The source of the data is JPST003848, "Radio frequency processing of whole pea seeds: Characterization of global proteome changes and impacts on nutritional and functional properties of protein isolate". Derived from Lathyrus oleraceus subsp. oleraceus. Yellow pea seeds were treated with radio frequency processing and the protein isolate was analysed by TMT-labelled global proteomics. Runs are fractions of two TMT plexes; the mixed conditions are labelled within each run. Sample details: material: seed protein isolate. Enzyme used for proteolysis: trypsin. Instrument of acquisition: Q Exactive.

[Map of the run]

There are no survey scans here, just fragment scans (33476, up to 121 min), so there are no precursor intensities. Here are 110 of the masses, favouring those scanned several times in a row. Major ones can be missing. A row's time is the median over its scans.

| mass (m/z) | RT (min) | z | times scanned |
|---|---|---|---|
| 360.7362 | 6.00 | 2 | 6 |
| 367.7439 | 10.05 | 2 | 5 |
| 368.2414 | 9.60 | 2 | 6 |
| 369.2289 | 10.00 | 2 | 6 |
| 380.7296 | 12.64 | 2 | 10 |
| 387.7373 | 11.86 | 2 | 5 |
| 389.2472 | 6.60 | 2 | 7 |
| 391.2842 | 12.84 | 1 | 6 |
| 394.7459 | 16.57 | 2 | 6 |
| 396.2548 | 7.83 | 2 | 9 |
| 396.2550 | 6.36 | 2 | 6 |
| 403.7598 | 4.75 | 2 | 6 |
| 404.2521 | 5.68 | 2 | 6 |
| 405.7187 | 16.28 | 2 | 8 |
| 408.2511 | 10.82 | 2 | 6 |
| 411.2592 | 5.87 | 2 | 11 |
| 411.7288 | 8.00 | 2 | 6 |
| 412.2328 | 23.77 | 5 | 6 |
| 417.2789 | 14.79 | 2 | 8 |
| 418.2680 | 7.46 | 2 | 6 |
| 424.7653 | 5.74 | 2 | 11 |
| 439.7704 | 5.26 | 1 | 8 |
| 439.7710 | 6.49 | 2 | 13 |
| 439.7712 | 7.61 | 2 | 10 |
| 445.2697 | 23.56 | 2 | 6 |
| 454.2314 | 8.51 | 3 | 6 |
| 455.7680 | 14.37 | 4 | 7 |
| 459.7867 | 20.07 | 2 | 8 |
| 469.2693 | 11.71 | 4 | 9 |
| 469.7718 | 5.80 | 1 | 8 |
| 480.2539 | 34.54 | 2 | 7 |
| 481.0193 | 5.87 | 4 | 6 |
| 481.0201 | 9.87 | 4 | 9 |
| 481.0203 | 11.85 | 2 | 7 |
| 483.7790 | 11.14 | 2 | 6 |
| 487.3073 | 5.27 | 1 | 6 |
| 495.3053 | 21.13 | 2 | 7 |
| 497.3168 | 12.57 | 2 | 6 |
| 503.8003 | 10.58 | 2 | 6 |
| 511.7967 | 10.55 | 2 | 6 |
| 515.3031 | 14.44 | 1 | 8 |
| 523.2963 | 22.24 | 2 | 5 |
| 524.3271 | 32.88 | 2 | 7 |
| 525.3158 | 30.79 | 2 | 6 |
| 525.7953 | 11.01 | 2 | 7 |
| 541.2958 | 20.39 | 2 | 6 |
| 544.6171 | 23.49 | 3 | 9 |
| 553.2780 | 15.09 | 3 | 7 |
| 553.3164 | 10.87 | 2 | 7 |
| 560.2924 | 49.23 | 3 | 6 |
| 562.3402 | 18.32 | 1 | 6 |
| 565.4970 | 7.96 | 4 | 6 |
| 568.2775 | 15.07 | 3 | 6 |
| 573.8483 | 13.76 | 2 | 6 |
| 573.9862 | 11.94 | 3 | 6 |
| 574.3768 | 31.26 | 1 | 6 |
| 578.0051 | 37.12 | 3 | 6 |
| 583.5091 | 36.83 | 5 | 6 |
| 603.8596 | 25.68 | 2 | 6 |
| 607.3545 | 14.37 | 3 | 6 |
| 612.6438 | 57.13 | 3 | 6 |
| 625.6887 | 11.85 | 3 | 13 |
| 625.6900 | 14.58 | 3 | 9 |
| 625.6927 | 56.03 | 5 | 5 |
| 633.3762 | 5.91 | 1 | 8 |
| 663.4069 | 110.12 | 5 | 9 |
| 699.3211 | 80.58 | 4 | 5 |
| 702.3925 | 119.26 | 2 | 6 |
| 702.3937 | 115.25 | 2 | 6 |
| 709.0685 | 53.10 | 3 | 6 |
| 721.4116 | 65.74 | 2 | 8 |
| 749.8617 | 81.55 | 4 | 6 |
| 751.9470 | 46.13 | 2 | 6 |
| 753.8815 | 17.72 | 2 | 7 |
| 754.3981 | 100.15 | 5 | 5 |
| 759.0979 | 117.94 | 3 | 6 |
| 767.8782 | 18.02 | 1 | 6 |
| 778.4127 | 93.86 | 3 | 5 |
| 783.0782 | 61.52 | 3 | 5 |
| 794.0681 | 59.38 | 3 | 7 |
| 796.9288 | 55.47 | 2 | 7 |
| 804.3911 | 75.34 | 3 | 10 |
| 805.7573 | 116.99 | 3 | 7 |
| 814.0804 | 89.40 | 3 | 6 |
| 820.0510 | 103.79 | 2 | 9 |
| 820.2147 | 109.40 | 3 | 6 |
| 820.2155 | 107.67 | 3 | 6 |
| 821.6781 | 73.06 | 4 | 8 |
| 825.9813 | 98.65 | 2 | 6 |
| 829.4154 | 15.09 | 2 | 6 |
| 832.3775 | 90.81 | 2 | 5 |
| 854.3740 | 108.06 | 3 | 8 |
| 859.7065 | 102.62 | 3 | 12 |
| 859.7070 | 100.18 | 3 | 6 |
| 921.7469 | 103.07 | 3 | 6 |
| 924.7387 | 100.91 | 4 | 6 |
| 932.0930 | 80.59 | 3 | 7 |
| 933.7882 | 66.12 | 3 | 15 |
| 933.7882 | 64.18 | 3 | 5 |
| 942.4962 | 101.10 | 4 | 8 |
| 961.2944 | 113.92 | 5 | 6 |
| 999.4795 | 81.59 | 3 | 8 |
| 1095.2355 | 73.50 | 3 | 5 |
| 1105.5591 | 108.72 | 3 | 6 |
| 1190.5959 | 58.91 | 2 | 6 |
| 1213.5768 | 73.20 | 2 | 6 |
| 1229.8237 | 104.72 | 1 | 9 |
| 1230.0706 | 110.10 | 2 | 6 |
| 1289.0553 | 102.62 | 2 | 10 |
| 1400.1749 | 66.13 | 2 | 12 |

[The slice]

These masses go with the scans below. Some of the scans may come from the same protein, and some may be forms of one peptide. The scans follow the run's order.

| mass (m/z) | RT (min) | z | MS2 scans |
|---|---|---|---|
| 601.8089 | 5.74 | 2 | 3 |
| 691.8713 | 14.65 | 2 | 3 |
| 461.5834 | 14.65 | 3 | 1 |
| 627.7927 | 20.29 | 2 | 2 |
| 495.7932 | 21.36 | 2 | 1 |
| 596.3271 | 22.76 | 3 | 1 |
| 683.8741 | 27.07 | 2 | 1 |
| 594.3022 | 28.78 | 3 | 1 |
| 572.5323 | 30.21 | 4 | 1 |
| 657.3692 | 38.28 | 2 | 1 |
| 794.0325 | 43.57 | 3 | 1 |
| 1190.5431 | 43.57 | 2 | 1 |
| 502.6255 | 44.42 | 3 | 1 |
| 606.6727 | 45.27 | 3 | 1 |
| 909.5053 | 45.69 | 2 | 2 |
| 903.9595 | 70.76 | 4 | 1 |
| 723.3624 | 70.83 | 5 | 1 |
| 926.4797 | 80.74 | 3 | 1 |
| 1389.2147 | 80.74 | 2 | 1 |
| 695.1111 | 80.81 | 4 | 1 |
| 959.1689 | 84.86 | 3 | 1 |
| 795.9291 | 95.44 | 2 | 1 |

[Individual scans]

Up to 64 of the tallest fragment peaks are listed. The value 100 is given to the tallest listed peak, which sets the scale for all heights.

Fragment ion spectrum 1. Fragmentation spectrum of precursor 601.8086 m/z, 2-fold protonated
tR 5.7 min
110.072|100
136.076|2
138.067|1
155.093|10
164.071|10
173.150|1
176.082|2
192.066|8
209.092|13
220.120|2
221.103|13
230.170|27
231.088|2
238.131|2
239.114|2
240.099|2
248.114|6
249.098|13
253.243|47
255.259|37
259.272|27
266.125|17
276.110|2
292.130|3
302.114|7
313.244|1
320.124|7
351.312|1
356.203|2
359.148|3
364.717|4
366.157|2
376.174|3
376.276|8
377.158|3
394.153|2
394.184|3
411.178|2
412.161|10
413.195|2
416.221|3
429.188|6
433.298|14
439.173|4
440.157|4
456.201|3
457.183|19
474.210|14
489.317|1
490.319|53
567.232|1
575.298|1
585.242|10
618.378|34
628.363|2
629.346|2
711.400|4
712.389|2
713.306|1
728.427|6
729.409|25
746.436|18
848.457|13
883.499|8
Identified fragments: no assignments
Peptide matches: no peptide assigned

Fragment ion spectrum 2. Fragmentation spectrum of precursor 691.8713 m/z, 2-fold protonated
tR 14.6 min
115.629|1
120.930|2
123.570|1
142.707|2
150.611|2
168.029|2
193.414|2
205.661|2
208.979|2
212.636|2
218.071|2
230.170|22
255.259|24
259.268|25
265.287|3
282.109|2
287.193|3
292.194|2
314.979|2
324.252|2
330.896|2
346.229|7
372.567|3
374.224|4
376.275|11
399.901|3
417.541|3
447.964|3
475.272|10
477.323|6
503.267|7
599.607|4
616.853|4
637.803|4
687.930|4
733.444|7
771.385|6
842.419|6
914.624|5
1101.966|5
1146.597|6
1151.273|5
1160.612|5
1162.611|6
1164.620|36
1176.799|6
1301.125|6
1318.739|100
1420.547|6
Identified fragments: {"230.17": "tag ion", "376.28": "y(1)", "475.27": "a(3)", "346.23": "a(2)", "503.27": "b(3)", "733.44": "y(5)", "477.32": "y(2)", "771.39": "b(6)-CH4SO", "842.42": "b(7)-CH4SO", "374.22": "b(2)", "287.19": "b(1)"}
Peptide matches: {"[TMT6plex]-GSEM[Oxidation]GQATK[TMT6plex]": "90%"}
From: Uncharacterized protein (KIW84_077064, A0A9D4W108)

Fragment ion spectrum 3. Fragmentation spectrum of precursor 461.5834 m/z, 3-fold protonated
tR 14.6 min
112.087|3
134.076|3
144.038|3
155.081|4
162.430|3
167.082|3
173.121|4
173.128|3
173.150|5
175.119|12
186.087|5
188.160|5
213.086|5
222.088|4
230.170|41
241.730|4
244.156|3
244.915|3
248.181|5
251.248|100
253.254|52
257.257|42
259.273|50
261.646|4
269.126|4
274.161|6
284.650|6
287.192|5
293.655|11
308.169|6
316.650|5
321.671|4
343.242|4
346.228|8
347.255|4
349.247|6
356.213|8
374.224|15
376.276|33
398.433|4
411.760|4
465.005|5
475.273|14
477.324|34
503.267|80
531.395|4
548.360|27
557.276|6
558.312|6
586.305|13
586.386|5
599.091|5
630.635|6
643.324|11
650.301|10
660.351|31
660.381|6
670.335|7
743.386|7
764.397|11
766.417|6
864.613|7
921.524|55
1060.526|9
The same neutral mass as scan 2, in a different charge state and at about the same time. Recurring here: scan 2's b(1), b(2), b(3), y(1) and y(2).
Identified fragments: {"503.27": "b(3)", "230.17": "tag ion", "477.32": "y(2)", "376.28": "y(1)", "548.36": "y(3)", "374.22": "b(2)", "475.27": "a(3)", "586.31": "b(4)-CH4SO", "643.32": "b(5)-CH4SO", "650.30": "b(4)", "356.21": "b(2)-H2O", "346.23": "a(2)", "287.19": "b(1)"}
Peptide matches: {"[TMT6plex]-GSEM[Oxidation]GQATK[TMT6plex]": "99%"}
From: Uncharacterized protein (KIW84_077064, A0A9D4W108)

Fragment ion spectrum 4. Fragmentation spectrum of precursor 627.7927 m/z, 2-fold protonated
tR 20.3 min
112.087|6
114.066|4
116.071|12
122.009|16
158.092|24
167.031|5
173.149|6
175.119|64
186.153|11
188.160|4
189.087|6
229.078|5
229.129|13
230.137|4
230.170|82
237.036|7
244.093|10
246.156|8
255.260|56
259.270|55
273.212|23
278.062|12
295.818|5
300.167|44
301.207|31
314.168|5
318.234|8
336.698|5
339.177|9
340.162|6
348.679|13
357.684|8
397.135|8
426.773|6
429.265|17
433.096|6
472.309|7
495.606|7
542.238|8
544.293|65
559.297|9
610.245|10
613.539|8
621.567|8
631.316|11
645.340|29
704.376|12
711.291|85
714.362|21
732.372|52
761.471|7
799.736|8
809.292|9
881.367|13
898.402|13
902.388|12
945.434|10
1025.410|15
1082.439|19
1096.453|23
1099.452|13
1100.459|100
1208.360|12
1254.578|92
Identified fragments: {"1254.58": "parent", "711.29": "y(6)", "230.17": "tag ion", "544.29": "b(3)", "175.12": "y(1)", "732.37": "b(5)", "301.21": "b(1)", "645.34": "b(4)", "158.09": "y(1)-NH3", "273.21": "a(1)", "714.36": "b(5)-H2O", "429.27": "b(2)", "229.13": "y(2)-NH3", "881.37": "b(6)", "704.38": "a(5)", "610.25": "y(5)", "809.29": "y(7)-NH3", "246.16": "y(2)", "112.09": "immonium R-NH3"}
Peptide matches: {"[+229.1629]-AQDTSC[+45.9877]QAR": "90%"}
From: Uncharacterized protein (KIW84_077064, A0A9D4W108)

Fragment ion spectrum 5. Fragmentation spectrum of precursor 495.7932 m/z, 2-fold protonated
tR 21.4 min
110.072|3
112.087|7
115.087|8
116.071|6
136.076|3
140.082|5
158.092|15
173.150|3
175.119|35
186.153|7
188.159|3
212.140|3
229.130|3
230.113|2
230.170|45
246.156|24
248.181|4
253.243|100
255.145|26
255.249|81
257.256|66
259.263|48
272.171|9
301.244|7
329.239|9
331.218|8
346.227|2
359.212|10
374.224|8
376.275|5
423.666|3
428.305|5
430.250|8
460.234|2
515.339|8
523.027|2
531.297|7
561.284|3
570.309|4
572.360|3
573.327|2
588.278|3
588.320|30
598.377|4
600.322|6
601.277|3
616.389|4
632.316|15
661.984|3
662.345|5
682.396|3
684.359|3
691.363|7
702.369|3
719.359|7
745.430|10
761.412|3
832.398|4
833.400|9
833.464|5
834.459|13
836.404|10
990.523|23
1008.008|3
Identified fragments: {"230.17": "tag ion", "175.12": "y(1)", "246.16": "y(2)", "158.09": "y(1)-NH3", "745.43": "b(5)", "329.24": "b(1)", "515.34": "b(3)", "112.09": "immonium R-NH3", "301.24": "a(1)", "662.35": "y(6)", "428.31": "b(2)", "616.39": "b(4)", "598.38": "b(4)-H2O", "229.13": "y(2)-NH3", "230.11": "y(4)-NH3^2+"}
Peptide matches: {"[TMT6plex]-VVSTEAR": "98%"}
From: NAD(P)H-dependent D-xylose reductase (XR) (KIW84_015764, A0A9D5H0Z7)
Likely also present: [TMT6plex]-EATGMPR, charge 2, m/z 495.77; its peaks: y(2) 272.17, b(2) 430.25, y(4) 460.23, b(3) 531.30, y(5) 561.28, b(4) 588.32, y(6) 632.32, b(5) 719.36

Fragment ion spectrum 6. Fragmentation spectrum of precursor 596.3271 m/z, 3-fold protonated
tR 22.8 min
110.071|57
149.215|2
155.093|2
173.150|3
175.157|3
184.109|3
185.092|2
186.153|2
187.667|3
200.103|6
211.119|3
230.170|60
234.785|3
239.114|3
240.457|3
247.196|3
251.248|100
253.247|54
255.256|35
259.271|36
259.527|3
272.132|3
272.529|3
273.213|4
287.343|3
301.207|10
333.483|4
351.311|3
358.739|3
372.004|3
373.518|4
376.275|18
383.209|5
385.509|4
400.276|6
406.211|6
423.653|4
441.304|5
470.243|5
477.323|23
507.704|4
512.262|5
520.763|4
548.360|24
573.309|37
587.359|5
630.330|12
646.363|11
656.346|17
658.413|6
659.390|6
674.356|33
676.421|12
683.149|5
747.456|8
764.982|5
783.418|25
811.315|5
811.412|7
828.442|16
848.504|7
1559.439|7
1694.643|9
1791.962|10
Identified fragments: {"230.17": "tag ion", "110.07": "immonium H", "573.31": "b(2)", "674.36": "b(3)", "783.42": "a(4)", "548.36": "y(3)", "477.32": "y(2)", "376.28": "y(1)", "656.35": "b(3)-H2O", "676.42": "y(4)", "646.36": "a(3)", "747.46": "y(5)", "848.50": "y(6)", "811.41": "b(4)", "659.39": "y(4)-NH3", "658.41": "y(4)-H2O", "406.21": "b(4)^2+", "470.24": "b(5)^2+", "520.76": "b(6)^2+"}
Peptide matches: {"[TMT6plex]-DK[Succinyl]THQTAQATK[TMT6plex]": "85%"}
From: Uncharacterized protein (KIW84_077064, A0A9D4W108)

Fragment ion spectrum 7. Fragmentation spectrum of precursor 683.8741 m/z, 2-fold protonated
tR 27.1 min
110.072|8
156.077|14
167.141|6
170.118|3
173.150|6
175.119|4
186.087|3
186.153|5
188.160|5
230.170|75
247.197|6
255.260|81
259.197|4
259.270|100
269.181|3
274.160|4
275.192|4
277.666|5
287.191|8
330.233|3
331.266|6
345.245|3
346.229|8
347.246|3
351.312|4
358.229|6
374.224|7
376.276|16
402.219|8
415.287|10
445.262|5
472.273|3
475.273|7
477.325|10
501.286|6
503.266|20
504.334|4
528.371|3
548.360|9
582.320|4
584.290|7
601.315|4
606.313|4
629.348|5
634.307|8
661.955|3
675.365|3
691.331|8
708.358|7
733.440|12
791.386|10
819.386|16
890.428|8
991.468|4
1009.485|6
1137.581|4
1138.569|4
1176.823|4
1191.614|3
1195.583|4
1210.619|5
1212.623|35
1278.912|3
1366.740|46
Against scan 2, this peptide measures about 15.99 Da lighter. Shared peaks include that scan's b(1), b(2), b(3), y(1), y(2) and y(5).
Identified fragments: {"230.17": "tag ion", "1366.74": "parent", "503.27": "b(3)", "819.39": "b(6)", "376.28": "y(1)", "733.44": "y(5)", "477.33": "y(2)", "548.36": "y(3)", "287.19": "b(1)", "346.23": "a(2)", "691.33": "b(5)", "634.31": "b(4)", "890.43": "b(7)", "374.22": "b(2)", "475.27": "a(3)", "259.20": "a(1)", "606.31": "a(4)", "991.47": "b(8)", "675.37": "parent-NH3^2+"}
Peptide matches: {"[TMT6plex]-GSEMGQATK[TMT6plex]": "99%"}
From: Uncharacterized protein (KIW84_077064, A0A9D4W108)

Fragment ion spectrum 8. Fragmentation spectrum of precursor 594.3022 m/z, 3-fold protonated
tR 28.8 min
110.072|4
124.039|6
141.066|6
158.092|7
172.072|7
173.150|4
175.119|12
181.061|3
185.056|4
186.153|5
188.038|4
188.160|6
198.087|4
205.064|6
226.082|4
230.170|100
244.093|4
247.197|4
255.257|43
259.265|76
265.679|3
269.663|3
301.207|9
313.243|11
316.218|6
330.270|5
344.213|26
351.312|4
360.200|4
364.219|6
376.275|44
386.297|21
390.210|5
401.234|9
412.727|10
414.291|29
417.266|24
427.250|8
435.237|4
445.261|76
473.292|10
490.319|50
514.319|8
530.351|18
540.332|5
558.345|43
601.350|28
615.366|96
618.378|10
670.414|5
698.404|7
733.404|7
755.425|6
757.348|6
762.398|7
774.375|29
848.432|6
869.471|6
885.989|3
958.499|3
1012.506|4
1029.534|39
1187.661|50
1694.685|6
Identified fragments: {"230.17": "tag ion", "615.37": "b(4)", "445.26": "b(2)", "490.32": "y(2)", "376.28": "y(1)", "558.35": "b(3)", "601.35": "y(3)-NH3", "344.21": "b(1)", "417.27": "a(2)", "530.35": "a(3)", "473.29": "y(2)-NH3", "618.38": "y(3)", "427.25": "b(2)-H2O", "733.40": "y(4)", "698.40": "b(5)-CH4SO", "762.40": "b(5)", "172.07": "int. GN", "316.22": "a(1)", "205.06": "int. GM[Oxidation]", "869.47": "b(7)-CH4SO", "755.43": "b(6)-CH4SO", "848.43": "y(5)", "540.33": "b(3)-H2O", "244.09": "int. DQ"}
Peptide matches: {"[TMT6plex]-NTLGM[Oxidation]GNDDQNK[TMT6plex]": "99%"}
From: a variant or close relative of Uncharacterized protein (KIW84_077064, A0A9D4W108)

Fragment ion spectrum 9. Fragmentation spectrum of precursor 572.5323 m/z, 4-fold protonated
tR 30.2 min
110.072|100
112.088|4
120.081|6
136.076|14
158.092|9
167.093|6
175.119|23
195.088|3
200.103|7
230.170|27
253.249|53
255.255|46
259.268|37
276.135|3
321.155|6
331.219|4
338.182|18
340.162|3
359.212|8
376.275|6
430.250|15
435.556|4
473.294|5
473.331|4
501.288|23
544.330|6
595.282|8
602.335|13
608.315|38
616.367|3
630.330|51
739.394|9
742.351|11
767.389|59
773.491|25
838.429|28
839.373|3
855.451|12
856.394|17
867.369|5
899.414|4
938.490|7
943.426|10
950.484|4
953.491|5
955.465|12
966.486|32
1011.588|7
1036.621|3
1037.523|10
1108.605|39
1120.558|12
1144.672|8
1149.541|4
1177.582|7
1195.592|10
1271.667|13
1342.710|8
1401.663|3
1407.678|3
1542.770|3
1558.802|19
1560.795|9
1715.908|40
Identified fragments: {"110.07": "immonium H", "767.39": "b(5)", "630.33": "b(4)", "966.49": "b(7)", "838.43": "b(6)", "230.17": "tag ion", "175.12": "y(1)", "501.29": "b(3)", "338.18": "y(2)", "856.39": "y(6)", "430.25": "b(2)", "136.08": "immonium Y", "602.34": "a(4)", "955.47": "y(7)", "1120.56": "b(9)-H2O", "742.35": "y(5)", "1195.59": "b(10)", "1037.52": "b(8)", "739.39": "a(5)", "158.09": "y(1)-NH3", "359.21": "b(1)", "595.28": "y(4)", "1177.58": "b(10)-H2O", "200.10": "int. AQ", "938.49": "a(7)", "167.09": "int. GH-CO", "321.16": "y(2)-NH3", "120.08": "immonium F", "473.29": "a(3)", "331.22": "a(1)", "1149.54": "y(9)", "112.09": "immonium R-NH3", "276.14": "int. FQ", "195.09": "int. GH", "839.37": "y(6)-NH3"}
Peptide matches: {"[TMT6plex]-EAAEHAQATGHVNFQEYR": "99%"}
From: Ubiquitin thioesterase OTU (KIW84_020301, A0A9D5B7N9)

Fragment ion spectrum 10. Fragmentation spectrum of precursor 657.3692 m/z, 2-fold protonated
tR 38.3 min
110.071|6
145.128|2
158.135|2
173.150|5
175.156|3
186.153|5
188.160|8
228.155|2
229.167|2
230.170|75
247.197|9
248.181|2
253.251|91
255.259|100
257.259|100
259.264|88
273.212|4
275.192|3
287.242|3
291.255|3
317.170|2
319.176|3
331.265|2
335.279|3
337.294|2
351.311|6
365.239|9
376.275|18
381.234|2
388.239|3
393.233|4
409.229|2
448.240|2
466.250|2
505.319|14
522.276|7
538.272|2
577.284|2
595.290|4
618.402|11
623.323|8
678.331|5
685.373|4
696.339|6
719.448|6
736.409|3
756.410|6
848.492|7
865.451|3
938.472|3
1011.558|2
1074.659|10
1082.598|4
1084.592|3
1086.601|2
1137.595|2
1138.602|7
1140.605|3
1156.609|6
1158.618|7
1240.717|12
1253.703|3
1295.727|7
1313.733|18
Identified fragments: {"230.17": "tag ion", "376.28": "y(1)", "1313.73": "parent", "505.32": "y(2)", "618.40": "y(3)", "696.34": "b(4)", "678.33": "b(4)-H2O", "938.47": "b(6)"}
Peptide matches: {"[TMT6plex]-SEVEIEK[TMT6plex] and a sodium ion in place of a proton (+21.982 Da), position not fixed by the fragments": "25%"}
From: aspartate--tRNA ligase (KIW84_060721, A0A9D4W273), if the peptide is right

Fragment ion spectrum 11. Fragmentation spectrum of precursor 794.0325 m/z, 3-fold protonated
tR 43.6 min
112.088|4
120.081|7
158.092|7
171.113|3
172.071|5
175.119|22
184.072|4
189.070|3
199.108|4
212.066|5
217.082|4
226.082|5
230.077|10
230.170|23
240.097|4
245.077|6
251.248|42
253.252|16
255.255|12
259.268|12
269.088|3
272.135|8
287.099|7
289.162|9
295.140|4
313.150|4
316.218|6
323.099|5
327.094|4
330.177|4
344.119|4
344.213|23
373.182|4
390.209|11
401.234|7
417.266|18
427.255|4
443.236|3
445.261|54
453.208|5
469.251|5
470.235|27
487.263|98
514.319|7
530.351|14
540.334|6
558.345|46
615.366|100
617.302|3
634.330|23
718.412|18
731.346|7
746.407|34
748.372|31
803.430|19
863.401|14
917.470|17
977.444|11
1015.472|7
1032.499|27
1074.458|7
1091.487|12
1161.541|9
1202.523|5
Identified fragments: {"615.37": "b(4)", "487.26": "y(4)", "445.26": "b(2)", "558.35": "b(3)", "746.41": "b(5)", "748.37": "y(6)", "470.24": "y(4)-NH3", "1032.50": "b(8)", "230.17": "tag ion", "634.33": "y(5)", "344.21": "b(1)", "175.12": "y(1)", "803.43": "b(6)", "718.41": "a(5)", "417.27": "a(2)", "917.47": "b(7)", "863.40": "y(7)", "530.35": "a(3)", "1091.49": "y(9)", "390.21": "y(3)", "977.44": "y(8)", "230.08": "int. ND", "1161.54": "b(9)", "289.16": "y(2)", "272.14": "y(2)-NH3", "1015.47": "b(8)-NH3", "287.10": "int. GND", "731.35": "y(6)-NH3", "120.08": "immonium F", "1074.46": "y(9)-NH3", "158.09": "y(1)-NH3", "540.33": "b(3)-H2O", "245.08": "int. DE", "316.22": "a(1)", "1202.52": "y(10)-NH3", "469.25": "y(4)-H2O", "172.07": "int. GN", "427.26": "b(2)-H2O", "313.15": "int. PTN", "199.11": "int. PT", "217.08": "int. DE-CO", "373.18": "y(3)-NH3", "112.09": "immonium R-NH3", "344.12": "int. NND", "295.14": "int. PTN-H2O", "189.07": "int. GM", "617.30": "y(5)-NH3", "171.11": "int. LG"}
Peptide matches: {"[TMT6plex]-NTLGMGNDEQNNDNFPTNR": "99%"}
From: Uncharacterized protein (KIW84_077064, A0A9D4W108)

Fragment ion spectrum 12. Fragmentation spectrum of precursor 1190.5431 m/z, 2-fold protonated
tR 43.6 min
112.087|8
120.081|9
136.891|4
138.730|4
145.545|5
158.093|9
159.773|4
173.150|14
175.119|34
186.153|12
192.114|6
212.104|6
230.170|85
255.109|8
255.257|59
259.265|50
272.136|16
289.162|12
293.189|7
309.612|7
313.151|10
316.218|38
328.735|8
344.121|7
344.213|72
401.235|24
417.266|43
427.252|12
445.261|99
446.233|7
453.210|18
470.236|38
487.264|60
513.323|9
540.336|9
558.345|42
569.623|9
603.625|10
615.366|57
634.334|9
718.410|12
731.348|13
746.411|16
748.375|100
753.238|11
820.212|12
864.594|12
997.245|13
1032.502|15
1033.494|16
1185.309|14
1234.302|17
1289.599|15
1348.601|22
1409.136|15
Same neutral mass as scan 11, in a different charge state and at about the same time. Recurring here: scan 11's b(4), b(5), b(8), y(1), y(2), y(4), y(5) and y(6).
Identified fragments: {"748.38": "y(6)", "445.26": "b(2)", "230.17": "tag ion", "344.21": "b(1)", "487.26": "y(4)", "615.37": "b(4)", "417.27": "a(2)", "558.35": "b(3)", "316.22": "a(1)", "470.24": "y(4)-NH3", "175.12": "y(1)", "272.14": "y(2)-NH3", "746.41": "b(5)", "1289.60": "b(10)", "1032.50": "b(8)", "731.35": "y(6)-NH3", "718.41": "a(5)", "427.25": "b(2)-H2O", "289.16": "y(2)", "313.15": "int. PTN", "540.34": "b(3)-H2O", "120.08": "immonium F", "634.33": "y(5)", "158.09": "y(1)-NH3", "112.09": "immonium R-NH3", "344.12": "int. NND"}
Peptide matches: {"[TMT6plex]-NTLGMGNDEQNNDNFPTNR": "99%"}
From: Uncharacterized protein (KIW84_077064, A0A9D4W108)

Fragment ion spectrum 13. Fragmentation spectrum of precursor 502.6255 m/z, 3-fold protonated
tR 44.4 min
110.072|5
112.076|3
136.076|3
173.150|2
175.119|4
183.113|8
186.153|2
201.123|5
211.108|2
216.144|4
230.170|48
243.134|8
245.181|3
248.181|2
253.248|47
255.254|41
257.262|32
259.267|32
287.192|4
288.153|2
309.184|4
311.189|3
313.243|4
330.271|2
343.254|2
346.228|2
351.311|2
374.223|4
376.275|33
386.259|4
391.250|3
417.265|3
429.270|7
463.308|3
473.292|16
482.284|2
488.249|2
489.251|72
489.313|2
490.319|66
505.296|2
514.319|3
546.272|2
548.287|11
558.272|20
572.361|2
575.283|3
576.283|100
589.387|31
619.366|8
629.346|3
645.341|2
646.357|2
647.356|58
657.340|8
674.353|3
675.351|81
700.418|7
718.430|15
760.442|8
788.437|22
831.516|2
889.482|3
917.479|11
Identified fragments: {"576.28": "b(4)", "675.35": "b(5)", "489.25": "b(3)", "490.32": "y(2)", "647.36": "a(5)", "230.17": "tag ion", "376.28": "y(1)", "589.39": "y(3)", "788.44": "b(6)", "558.27": "b(4)-H2O", "473.29": "y(2)-NH3", "718.43": "y(4)", "548.29": "a(4)", "917.48": "b(7)", "760.44": "a(6)", "657.34": "b(5)-H2O", "243.13": "int. LE", "700.42": "y(4)-H2O", "374.22": "b(2)", "287.19": "b(1)", "889.48": "a(7)", "831.52": "y(5)", "346.23": "a(2)", "572.36": "y(3)-NH3"}
Peptide matches: {"[TMT6plex]-GSDSVLEVNK[TMT6plex]": "99%"}
From: Phytocyanin domain-containing protein (KIW84_044265, A0A9D4XKN2)

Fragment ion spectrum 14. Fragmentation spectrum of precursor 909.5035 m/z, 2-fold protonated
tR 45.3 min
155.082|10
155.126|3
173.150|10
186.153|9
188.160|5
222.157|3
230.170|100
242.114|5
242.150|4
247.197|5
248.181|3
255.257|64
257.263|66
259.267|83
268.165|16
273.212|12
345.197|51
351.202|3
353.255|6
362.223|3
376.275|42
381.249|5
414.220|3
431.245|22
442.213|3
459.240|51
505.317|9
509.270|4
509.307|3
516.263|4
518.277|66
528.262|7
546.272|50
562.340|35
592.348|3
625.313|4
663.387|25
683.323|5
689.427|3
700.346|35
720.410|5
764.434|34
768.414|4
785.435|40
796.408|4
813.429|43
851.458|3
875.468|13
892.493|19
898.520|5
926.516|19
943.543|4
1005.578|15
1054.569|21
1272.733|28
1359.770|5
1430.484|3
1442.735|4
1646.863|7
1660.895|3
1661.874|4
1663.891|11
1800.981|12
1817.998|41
Identified fragments: {"230.17": "tag ion", "518.28": "a(3)", "459.24": "b(2)", "345.20": "b(1)", "546.27": "b(3)", "813.43": "b(6)", "376.28": "y(1)", "1818.00": "parent", "785.44": "a(6)", "562.34": "y(3)", "700.35": "b(5)", "764.43": "y(5)", "1272.73": "y(10)", "663.39": "y(4)", "431.25": "a(2)", "1054.57": "b(8)", "892.49": "y(6)", "926.52": "b(7)", "268.17": "int. PGL", "1005.58": "y(7)", "875.47": "y(6)-NH3", "155.08": "int. PG", "505.32": "y(2)", "528.26": "b(3)-H2O", "381.25": "int. PGLL", "683.32": "b(5)-NH3", "1359.77": "y(11)", "242.11": "int. SPG", "898.52": "a(7)", "625.31": "b(4)-H2O", "242.15": "int. LQ", "796.41": "b(6)-NH3", "1442.74": "b(12)", "442.21": "b(2)-NH3", "509.31": "int. PGLLQ"}
Peptide matches: {"[TMT6plex]-DNSPGLLQTTGEK[TMT6plex]": "99%"}
From: Uncharacterized protein (KIW84_077064, A0A9D4W108)

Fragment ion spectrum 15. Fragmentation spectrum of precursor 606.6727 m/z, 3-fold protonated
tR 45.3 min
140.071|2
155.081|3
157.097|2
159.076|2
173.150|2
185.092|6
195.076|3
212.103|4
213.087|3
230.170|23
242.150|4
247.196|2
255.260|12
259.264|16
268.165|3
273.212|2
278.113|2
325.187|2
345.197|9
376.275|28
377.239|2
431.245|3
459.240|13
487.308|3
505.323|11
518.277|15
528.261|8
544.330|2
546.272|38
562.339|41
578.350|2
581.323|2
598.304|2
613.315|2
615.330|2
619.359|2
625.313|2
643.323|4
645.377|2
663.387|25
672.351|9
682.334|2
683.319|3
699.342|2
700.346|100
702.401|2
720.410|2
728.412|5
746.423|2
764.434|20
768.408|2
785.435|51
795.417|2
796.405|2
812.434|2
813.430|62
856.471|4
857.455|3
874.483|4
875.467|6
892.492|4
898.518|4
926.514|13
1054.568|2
Same neutral mass as scan 14, at another charge and at about the same time. Shared peaks include that scan's b(7), b(8), y(1), y(2), y(3), y(4), y(5) and y(6).
Identified fragments: {"700.35": "b(5)", "813.43": "b(6)", "785.44": "a(6)", "562.34": "y(3)", "546.27": "b(3)", "376.28": "y(1)", "663.39": "y(4)", "230.17": "tag ion", "764.43": "y(5)", "518.28": "a(3)", "459.24": "b(2)", "926.51": "b(7)", "505.32": "y(2)", "672.35": "a(5)", "345.20": "b(1)", "528.26": "b(3)-H2O", "875.47": "y(6)-NH3", "185.09": "int. SP", "874.48": "y(6)-H2O", "242.15": "int. LQ", "643.32": "b(4)", "898.52": "a(7)", "892.49": "y(6)", "431.25": "a(2)", "683.32": "b(5)-NH3", "155.08": "int. PG", "487.31": "y(2)-H2O", "268.17": "int. PGL", "682.33": "b(5)-H2O", "544.33": "y(3)-H2O", "746.42": "y(5)-H2O", "796.41": "b(6)-NH3", "645.38": "y(4)-H2O", "1054.57": "b(8)", "159.08": "int. TG", "795.42": "b(6)-H2O", "615.33": "a(4)", "625.31": "b(4)-H2O", "157.10": "int. SP-CO"}
Peptide matches: {"[TMT6plex]-DNSPGLLQTTGEK[TMT6plex]": "99%"}
From: Uncharacterized protein (KIW84_077064, A0A9D4W108)

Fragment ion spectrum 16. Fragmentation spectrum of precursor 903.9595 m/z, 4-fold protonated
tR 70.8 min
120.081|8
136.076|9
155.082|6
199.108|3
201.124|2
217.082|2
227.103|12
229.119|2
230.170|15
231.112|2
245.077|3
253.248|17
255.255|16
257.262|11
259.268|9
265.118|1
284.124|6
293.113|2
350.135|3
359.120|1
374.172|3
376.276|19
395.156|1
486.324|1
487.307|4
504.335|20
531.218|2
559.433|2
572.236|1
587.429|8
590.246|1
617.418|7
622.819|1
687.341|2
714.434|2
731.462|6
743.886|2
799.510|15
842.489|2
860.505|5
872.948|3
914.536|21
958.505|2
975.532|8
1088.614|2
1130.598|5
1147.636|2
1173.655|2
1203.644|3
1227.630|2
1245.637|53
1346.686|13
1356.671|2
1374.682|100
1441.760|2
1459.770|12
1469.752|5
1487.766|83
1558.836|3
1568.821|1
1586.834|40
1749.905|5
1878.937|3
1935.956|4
Identified fragments: {"1374.68": "b(8)", "1487.77": "b(9)", "1245.64": "b(7)", "1586.83": "b(10)", "914.54": "b(4)", "504.34": "y(2)", "376.28": "y(1)", "799.51": "b(3)", "230.17": "tag ion", "1346.69": "a(8)", "227.10": "int. PE", "1459.77": "a(9)", "136.08": "immonium Y", "975.53": "y(6)", "587.43": "b(1)", "120.08": "immonium F", "617.42": "y(3)", "284.12": "int. EGP", "731.46": "y(4)", "155.08": "int. GP", "1749.91": "b(11)", "1469.75": "b(9)-H2O", "860.51": "y(5)", "487.31": "y(2)-NH3", "1935.96": "b(13)", "1203.64": "y(8)", "1878.94": "b(12)", "1558.84": "a(10)", "199.11": "int. PE-CO", "374.17": "int. PEF", "350.14": "int. YEG", "245.08": "int. ED", "842.49": "y(5)-H2O", "217.08": "int. SE", "1356.67": "b(8)-H2O", "293.11": "int. YE", "1088.61": "y(7)", "201.12": "int. DL-CO", "1227.63": "b(7)-H2O", "714.43": "y(4)-NH3", "958.51": "y(6)-NH3", "559.43": "a(1)", "229.12": "int. DL", "1568.82": "b(10)-H2O", "265.12": "int. YE-CO", "486.32": "y(2)-H2O", "590.25": "int. PEFTD", "359.12": "int. DEN"}
Peptide matches: {"[TMT6plex]-K[TMT6plex]PDDSEDELVYEGPEFTDLDENLQK[TMT6plex]": "99%"}
From: Mitochondrial glycoprotein (KIW84_034391, A0A9D4XZC5)

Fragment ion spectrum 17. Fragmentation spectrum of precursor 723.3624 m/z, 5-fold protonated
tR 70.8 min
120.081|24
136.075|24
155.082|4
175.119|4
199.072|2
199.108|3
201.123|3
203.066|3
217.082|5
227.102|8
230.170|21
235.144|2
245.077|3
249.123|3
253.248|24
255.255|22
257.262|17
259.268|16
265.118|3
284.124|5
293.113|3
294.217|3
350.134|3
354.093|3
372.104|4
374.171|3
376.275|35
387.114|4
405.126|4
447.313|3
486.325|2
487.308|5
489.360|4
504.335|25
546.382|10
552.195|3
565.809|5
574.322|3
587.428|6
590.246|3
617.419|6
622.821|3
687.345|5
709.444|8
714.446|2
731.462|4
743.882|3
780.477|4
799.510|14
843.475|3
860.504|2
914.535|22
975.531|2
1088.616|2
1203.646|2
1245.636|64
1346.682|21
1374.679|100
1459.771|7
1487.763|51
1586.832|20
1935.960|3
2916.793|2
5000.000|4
The same neutral mass as scan 16, in a different charge state and at about the same time. The peaks in common include scan 16's y(1), y(2), y(3), y(4), y(5), y(6), y(7) and y(8).
Identified fragments: {"1374.68": "b(8)", "1245.64": "b(7)", "1487.76": "b(9)", "376.28": "y(1)", "504.34": "y(2)", "136.08": "immonium Y", "120.08": "immonium F", "914.54": "b(4)", "230.17": "tag ion", "1346.68": "a(8)", "1586.83": "b(10)", "799.51": "b(3)", "227.10": "int. PE", "1459.77": "a(9)", "587.43": "b(1)", "617.42": "y(3)", "565.81": "b(6)^2+", "487.31": "y(2)-NH3", "217.08": "int. SE", "284.12": "int. EGP", "155.08": "int. GP", "731.46": "y(4)", "293.11": "int. YE", "350.13": "int. YEG", "245.08": "int. ED", "265.12": "int. YE-CO", "1935.96": "b(13)", "249.12": "int. FT", "203.07": "int. DS", "374.17": "int. PEF", "199.11": "int. PE-CO", "590.25": "int. PEFTD", "843.48": "y(5)-NH3", "294.22": "b(1)^2+", "1088.62": "y(7)", "199.07": "int. SE-H2O", "1203.65": "y(8)", "486.33": "y(2)-H2O", "860.50": "y(5)", "975.53": "y(6)"}
Peptide matches: {"[TMT6plex]-K[TMT6plex]PDDSEDELVYEGPEFTDLDENLQK[TMT6plex]": "90%"}
From: Mitochondrial glycoprotein (KIW84_034391, A0A9D4XZC5)

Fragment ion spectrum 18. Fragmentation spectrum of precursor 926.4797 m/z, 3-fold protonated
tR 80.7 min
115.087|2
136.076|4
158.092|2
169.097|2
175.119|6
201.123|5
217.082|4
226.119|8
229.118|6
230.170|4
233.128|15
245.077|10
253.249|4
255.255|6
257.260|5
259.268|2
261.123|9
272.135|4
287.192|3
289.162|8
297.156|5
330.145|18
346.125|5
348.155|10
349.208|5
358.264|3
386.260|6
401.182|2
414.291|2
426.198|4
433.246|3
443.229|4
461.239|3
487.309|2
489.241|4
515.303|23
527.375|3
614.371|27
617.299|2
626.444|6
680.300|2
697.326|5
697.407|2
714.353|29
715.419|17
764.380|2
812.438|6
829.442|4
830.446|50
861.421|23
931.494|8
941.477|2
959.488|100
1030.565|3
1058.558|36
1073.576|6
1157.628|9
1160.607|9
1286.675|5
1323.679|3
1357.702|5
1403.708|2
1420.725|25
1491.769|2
Identified fragments: {"959.49": "b(7)", "830.45": "b(6)", "1058.56": "b(8)", "714.35": "y(6)", "614.37": "b(4)", "1420.73": "y(12)", "515.30": "b(3)", "861.42": "y(7)", "330.15": "int. PYS-H2O", "715.42": "b(5)", "233.13": "int. PY-CO", "348.16": "int. PYS", "245.08": "int. DE", "261.12": "int. PY", "1160.61": "y(10)", "1157.63": "b(9)", "931.49": "a(7)", "226.12": "int. PQ", "289.16": "y(2)", "175.12": "y(1)", "1073.58": "y(9)", "229.12": "int. VE", "386.26": "b(2)", "812.44": "b(6)-H2O", "1286.68": "b(10)", "1357.70": "b(11)", "697.33": "y(6)-NH3", "201.12": "int. VT", "297.16": "int. PQA", "346.13": "int. TDE", "230.17": "tag ion", "426.20": "int. PQAE", "272.14": "y(2)-NH3", "136.08": "immonium Y", "489.24": "y(4)", "217.08": "int. TD", "1030.57": "a(8)", "1323.68": "y(11)", "287.19": "b(1)", "358.26": "a(2)", "461.24": "int. PYSI", "487.31": "a(3)", "697.41": "b(5)-H2O", "941.48": "b(7)-H2O", "401.18": "y(3)-NH3", "1491.77": "y(13)", "169.10": "int. AP", "158.09": "y(1)-NH3", "1403.71": "y(12)-NH3", "617.30": "y(5)"}
Peptide matches: {"[TMT6plex]-GVEVTDEVVEAPYSIVFPQAENR": "99%"}
From: Ornithine carbamoyltransferase, chloroplastic (ARGF, Q43814)

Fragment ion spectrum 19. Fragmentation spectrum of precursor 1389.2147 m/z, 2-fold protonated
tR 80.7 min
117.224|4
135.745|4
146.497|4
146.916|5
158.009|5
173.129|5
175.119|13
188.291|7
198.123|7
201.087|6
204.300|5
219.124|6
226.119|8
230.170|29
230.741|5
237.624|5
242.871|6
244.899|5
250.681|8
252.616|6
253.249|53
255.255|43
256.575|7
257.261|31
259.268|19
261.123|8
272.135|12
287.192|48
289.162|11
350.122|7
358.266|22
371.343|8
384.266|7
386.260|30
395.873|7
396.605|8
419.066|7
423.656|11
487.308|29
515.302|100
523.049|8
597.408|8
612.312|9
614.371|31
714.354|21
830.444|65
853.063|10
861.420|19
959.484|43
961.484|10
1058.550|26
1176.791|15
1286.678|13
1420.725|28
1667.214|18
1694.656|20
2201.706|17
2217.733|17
The same neutral mass as scan 18, at another charge and at about the same time. Shared peaks include scan 18's b(7), b(8), b(10), y(1), y(2), y(6), y(7) and y(12).
Identified fragments: {"515.30": "b(3)", "830.44": "b(6)", "287.19": "b(1)", "959.48": "b(7)", "614.37": "b(4)", "386.26": "b(2)", "487.31": "a(3)", "230.17": "tag ion", "1420.73": "y(12)", "1058.55": "b(8)", "358.27": "a(2)", "714.35": "y(6)", "861.42": "y(7)", "1286.68": "b(10)", "175.12": "y(1)", "272.14": "y(2)-NH3", "289.16": "y(2)", "261.12": "int. PY", "226.12": "int. PQ", "198.12": "int. PQ-CO", "201.09": "int. EA"}
Peptide matches: {"[TMT6plex]-GVEVTDEVVEAPYSIVFPQAENR": "99%"}
From: Ornithine carbamoyltransferase, chloroplastic (ARGF, Q43814)

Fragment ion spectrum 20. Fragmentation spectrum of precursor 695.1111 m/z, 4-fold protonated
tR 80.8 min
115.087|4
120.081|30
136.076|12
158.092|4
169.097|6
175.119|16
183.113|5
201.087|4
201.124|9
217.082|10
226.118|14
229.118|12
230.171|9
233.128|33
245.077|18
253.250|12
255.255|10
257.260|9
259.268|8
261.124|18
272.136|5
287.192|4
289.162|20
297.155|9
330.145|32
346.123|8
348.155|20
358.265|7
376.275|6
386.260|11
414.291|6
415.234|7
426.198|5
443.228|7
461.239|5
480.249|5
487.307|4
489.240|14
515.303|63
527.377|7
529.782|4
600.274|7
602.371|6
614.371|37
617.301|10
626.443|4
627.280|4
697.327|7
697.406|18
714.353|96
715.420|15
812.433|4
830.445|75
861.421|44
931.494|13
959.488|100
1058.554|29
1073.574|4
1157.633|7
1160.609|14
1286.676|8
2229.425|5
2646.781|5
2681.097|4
Same neutral mass as scan 19, in a different charge state and at about the same time. Recurring here: that scan's b(6), b(7), b(8), b(10), y(1), y(2), y(6) and y(7).
Identified fragments: {"959.49": "b(7)", "714.35": "y(6)", "830.45": "b(6)", "515.30": "b(3)", "861.42": "y(7)", "614.37": "b(4)", "233.13": "int. PY-CO", "330.15": "int. PYS-H2O", "120.08": "immonium F", "1058.55": "b(8)", "348.16": "int. PYS", "289.16": "y(2)", "261.12": "int. PY", "697.41": "b(5)-H2O", "245.08": "int. DE", "175.12": "y(1)", "715.42": "b(5)", "226.12": "int. PQ", "1160.61": "y(10)", "489.24": "y(4)", "931.49": "a(7)", "136.08": "immonium Y", "229.12": "int. VE", "386.26": "b(2)", "617.30": "y(5)", "217.08": "int. TD", "201.12": "int. VT", "230.17": "tag ion", "297.16": "int. PQA", "1286.68": "b(10)", "346.12": "int. TDE", "600.27": "y(5)-NH3", "697.33": "y(6)-NH3", "1157.63": "b(9)", "358.27": "a(2)", "169.10": "int. AP", "272.14": "y(2)-NH3", "461.24": "int. PYSI", "426.20": "int. PQAE", "183.11": "int. VT-H2O", "1073.57": "y(9)", "487.31": "a(3)", "201.09": "int. EA", "158.09": "y(1)-NH3", "812.43": "b(6)-H2O", "287.19": "b(1)"}
Peptide matches: {"[TMT6plex]-GVEVTDEVVEAPYSIVFPQAENR": "99%"}
From: Ornithine carbamoyltransferase, chloroplastic (ARGF, Q43814)

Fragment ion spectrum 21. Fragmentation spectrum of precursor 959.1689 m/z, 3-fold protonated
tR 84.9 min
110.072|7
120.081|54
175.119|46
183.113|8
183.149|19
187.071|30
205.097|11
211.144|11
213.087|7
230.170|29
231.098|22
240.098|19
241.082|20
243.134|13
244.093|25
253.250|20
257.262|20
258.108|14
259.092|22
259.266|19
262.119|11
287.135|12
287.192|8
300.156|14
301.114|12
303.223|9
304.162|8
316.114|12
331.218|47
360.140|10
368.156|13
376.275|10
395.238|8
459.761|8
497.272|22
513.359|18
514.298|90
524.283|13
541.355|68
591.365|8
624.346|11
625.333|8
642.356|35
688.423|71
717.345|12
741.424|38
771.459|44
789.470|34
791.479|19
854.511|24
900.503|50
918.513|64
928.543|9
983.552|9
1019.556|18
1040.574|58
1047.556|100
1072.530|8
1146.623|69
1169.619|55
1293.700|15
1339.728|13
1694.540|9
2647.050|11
Identified fragments: {"1047.56": "b(7)", "514.30": "y(4)", "688.42": "b(4)", "1146.62": "b(8)", "541.36": "b(3)", "918.51": "b(6)", "1040.57": "y(9)", "1169.62": "y(10)", "120.08": "immonium F", "900.50": "b(6)-H2O", "331.22": "b(1)", "175.12": "y(1)", "771.46": "b(5)-H2O", "741.42": "y(6)", "642.36": "y(5)", "789.47": "b(5)", "187.07": "int. GE", "230.17": "tag ion", "244.09": "int. GGE", "854.51": "y(7)", "259.09": "int. EE", "231.10": "int. TE", "497.27": "y(4)-NH3", "241.08": "int. EE-H2O", "183.15": "int. PI-CO", "1019.56": "a(7)", "513.36": "a(3)", "1293.70": "b(9)", "300.16": "int. EGI", "243.13": "int. IE", "1339.73": "y(12)", "717.35": "int. PIFTEE", "301.11": "int. GGEG", "316.11": "int. EGE", "287.14": "y(2)-NH3", "211.14": "int. PI", "262.12": "int. FGG", "624.35": "y(5)-H2O", "205.10": "int. FG", "360.14": "int. TEE", "303.22": "a(1)", "983.55": "y(8)", "625.33": "y(5)-NH3", "304.16": "y(2)", "213.09": "int. TE-H2O"}
Peptide matches: {"[TMT6plex]-TPIFTEEVFGGEGIEGEIVQPIER": "99%"}
From: ER membrane protein complex subunit 10 (KIW84_033402, A0A9D4XWJ2)

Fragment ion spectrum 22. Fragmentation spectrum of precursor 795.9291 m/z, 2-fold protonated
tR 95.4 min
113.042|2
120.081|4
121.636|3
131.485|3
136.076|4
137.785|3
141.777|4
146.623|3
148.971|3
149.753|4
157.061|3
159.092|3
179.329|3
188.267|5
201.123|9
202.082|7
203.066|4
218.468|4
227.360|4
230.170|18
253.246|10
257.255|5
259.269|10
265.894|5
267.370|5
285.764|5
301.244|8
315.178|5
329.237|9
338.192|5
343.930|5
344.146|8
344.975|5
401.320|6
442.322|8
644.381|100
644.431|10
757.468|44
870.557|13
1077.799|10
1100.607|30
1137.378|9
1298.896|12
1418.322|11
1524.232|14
Identified fragments: {"644.38": "b(4)", "757.47": "b(5)", "1100.61": "b(8)", "230.17": "tag ion", "870.56": "b(6)", "329.24": "b(1)", "201.12": "int. IS", "442.32": "b(2)", "301.24": "a(1)", "344.15": "int. IDD", "202.08": "int. SN", "203.07": "int. SD"}
Peptide matches: {"[TMT6plex]-VISDIIDDLSNAS": "60%"}
From: Selenoprotein H (KIW84_060881, A0A9D5A3E4), if the peptide is right

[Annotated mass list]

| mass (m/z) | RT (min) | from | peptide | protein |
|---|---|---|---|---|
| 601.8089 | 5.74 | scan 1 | unassigned | - |
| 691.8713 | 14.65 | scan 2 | [TMT6plex]-GSEM[Oxidation]GQATK[TMT6plex] | Uncharacterized protein (A0A9D4W108) |
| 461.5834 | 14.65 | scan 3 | [TMT6plex]-GSEM[Oxidation]GQATK[TMT6plex] | Uncharacterized protein (A0A9D4W108) |
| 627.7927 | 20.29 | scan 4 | [+229.1629]-AQDTSC[+45.9877]QAR | Uncharacterized protein (A0A9D4W108) |
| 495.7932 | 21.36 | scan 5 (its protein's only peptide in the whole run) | [TMT6plex]-VVSTEAR | NAD(P)H-dependent D-xylose reductase (XR) (A0A9D5H0Z7) (rests on one peptide) |
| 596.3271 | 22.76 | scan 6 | [TMT6plex]-DK[Succinyl]THQTAQATK[TMT6plex] | Uncharacterized protein (A0A9D4W108) |
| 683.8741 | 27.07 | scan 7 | [TMT6plex]-GSEMGQATK[TMT6plex] | Uncharacterized protein (A0A9D4W108) |
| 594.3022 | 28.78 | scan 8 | [TMT6plex]-NTLGM[Oxidation]GNDDQNK[TMT6plex] | a variant or close relative of Uncharacterized protein (A0A9D4W108) |
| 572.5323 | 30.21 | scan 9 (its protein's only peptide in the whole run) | [TMT6plex]-EAAEHAQATGHVNFQEYR | Ubiquitin thioesterase OTU (A0A9D5B7N9) (rests on one peptide) |
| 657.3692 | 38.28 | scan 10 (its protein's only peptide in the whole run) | [TMT6plex]-SEVEIEK[TMT6plex] with a sodium ion in place of a proton (+21.982 Da); the site is not settled (only a guess) | aspartate--tRNA ligase (A0A9D4W273), if the peptide is right (rests on one peptide) |
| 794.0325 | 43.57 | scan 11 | [TMT6plex]-NTLGMGNDEQNNDNFPTNR | Uncharacterized protein (A0A9D4W108) |
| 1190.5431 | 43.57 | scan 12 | [TMT6plex]-NTLGMGNDEQNNDNFPTNR | Uncharacterized protein (A0A9D4W108) |
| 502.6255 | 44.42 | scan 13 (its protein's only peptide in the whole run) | [TMT6plex]-GSDSVLEVNK[TMT6plex] | Phytocyanin domain-containing protein (A0A9D4XKN2) (rests on one peptide) |
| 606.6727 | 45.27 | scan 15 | [TMT6plex]-DNSPGLLQTTGEK[TMT6plex] | Uncharacterized protein (A0A9D4W108) |
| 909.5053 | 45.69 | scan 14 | [TMT6plex]-DNSPGLLQTTGEK[TMT6plex] | Uncharacterized protein (A0A9D4W108) |
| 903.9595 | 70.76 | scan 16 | [TMT6plex]-K[TMT6plex]PDDSEDELVYEGPEFTDLDENLQK[TMT6plex] | Mitochondrial glycoprotein (A0A9D4XZC5) |
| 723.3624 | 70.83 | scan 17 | [TMT6plex]-K[TMT6plex]PDDSEDELVYEGPEFTDLDENLQK[TMT6plex] | Mitochondrial glycoprotein (A0A9D4XZC5) |
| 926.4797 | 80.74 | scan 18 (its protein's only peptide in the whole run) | [TMT6plex]-GVEVTDEVVEAPYSIVFPQAENR | ARGF (rests on one peptide) |
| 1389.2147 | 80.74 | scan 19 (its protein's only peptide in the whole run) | [TMT6plex]-GVEVTDEVVEAPYSIVFPQAENR | ARGF (rests on one peptide) |
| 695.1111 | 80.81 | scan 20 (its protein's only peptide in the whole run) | [TMT6plex]-GVEVTDEVVEAPYSIVFPQAENR | ARGF (rests on one peptide) |
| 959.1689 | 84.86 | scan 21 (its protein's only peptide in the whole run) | [TMT6plex]-TPIFTEEVFGGEGIEGEIVQPIER | ER membrane protein complex subunit 10 (A0A9D4XWJ2) (rests on one peptide) |
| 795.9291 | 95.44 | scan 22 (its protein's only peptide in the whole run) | [TMT6plex]-VISDIIDDLSNAS (uncertain) | Selenoprotein H (A0A9D5A3E4), if the peptide is right (rests on one peptide) |

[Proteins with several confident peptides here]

- Scans 2, 3, 4, 6, 7, 8, 11, 12, 14 and 15: 6 peptides of Uncharacterized protein (KIW84_077064, A0A9D4W108) or of its close relatives.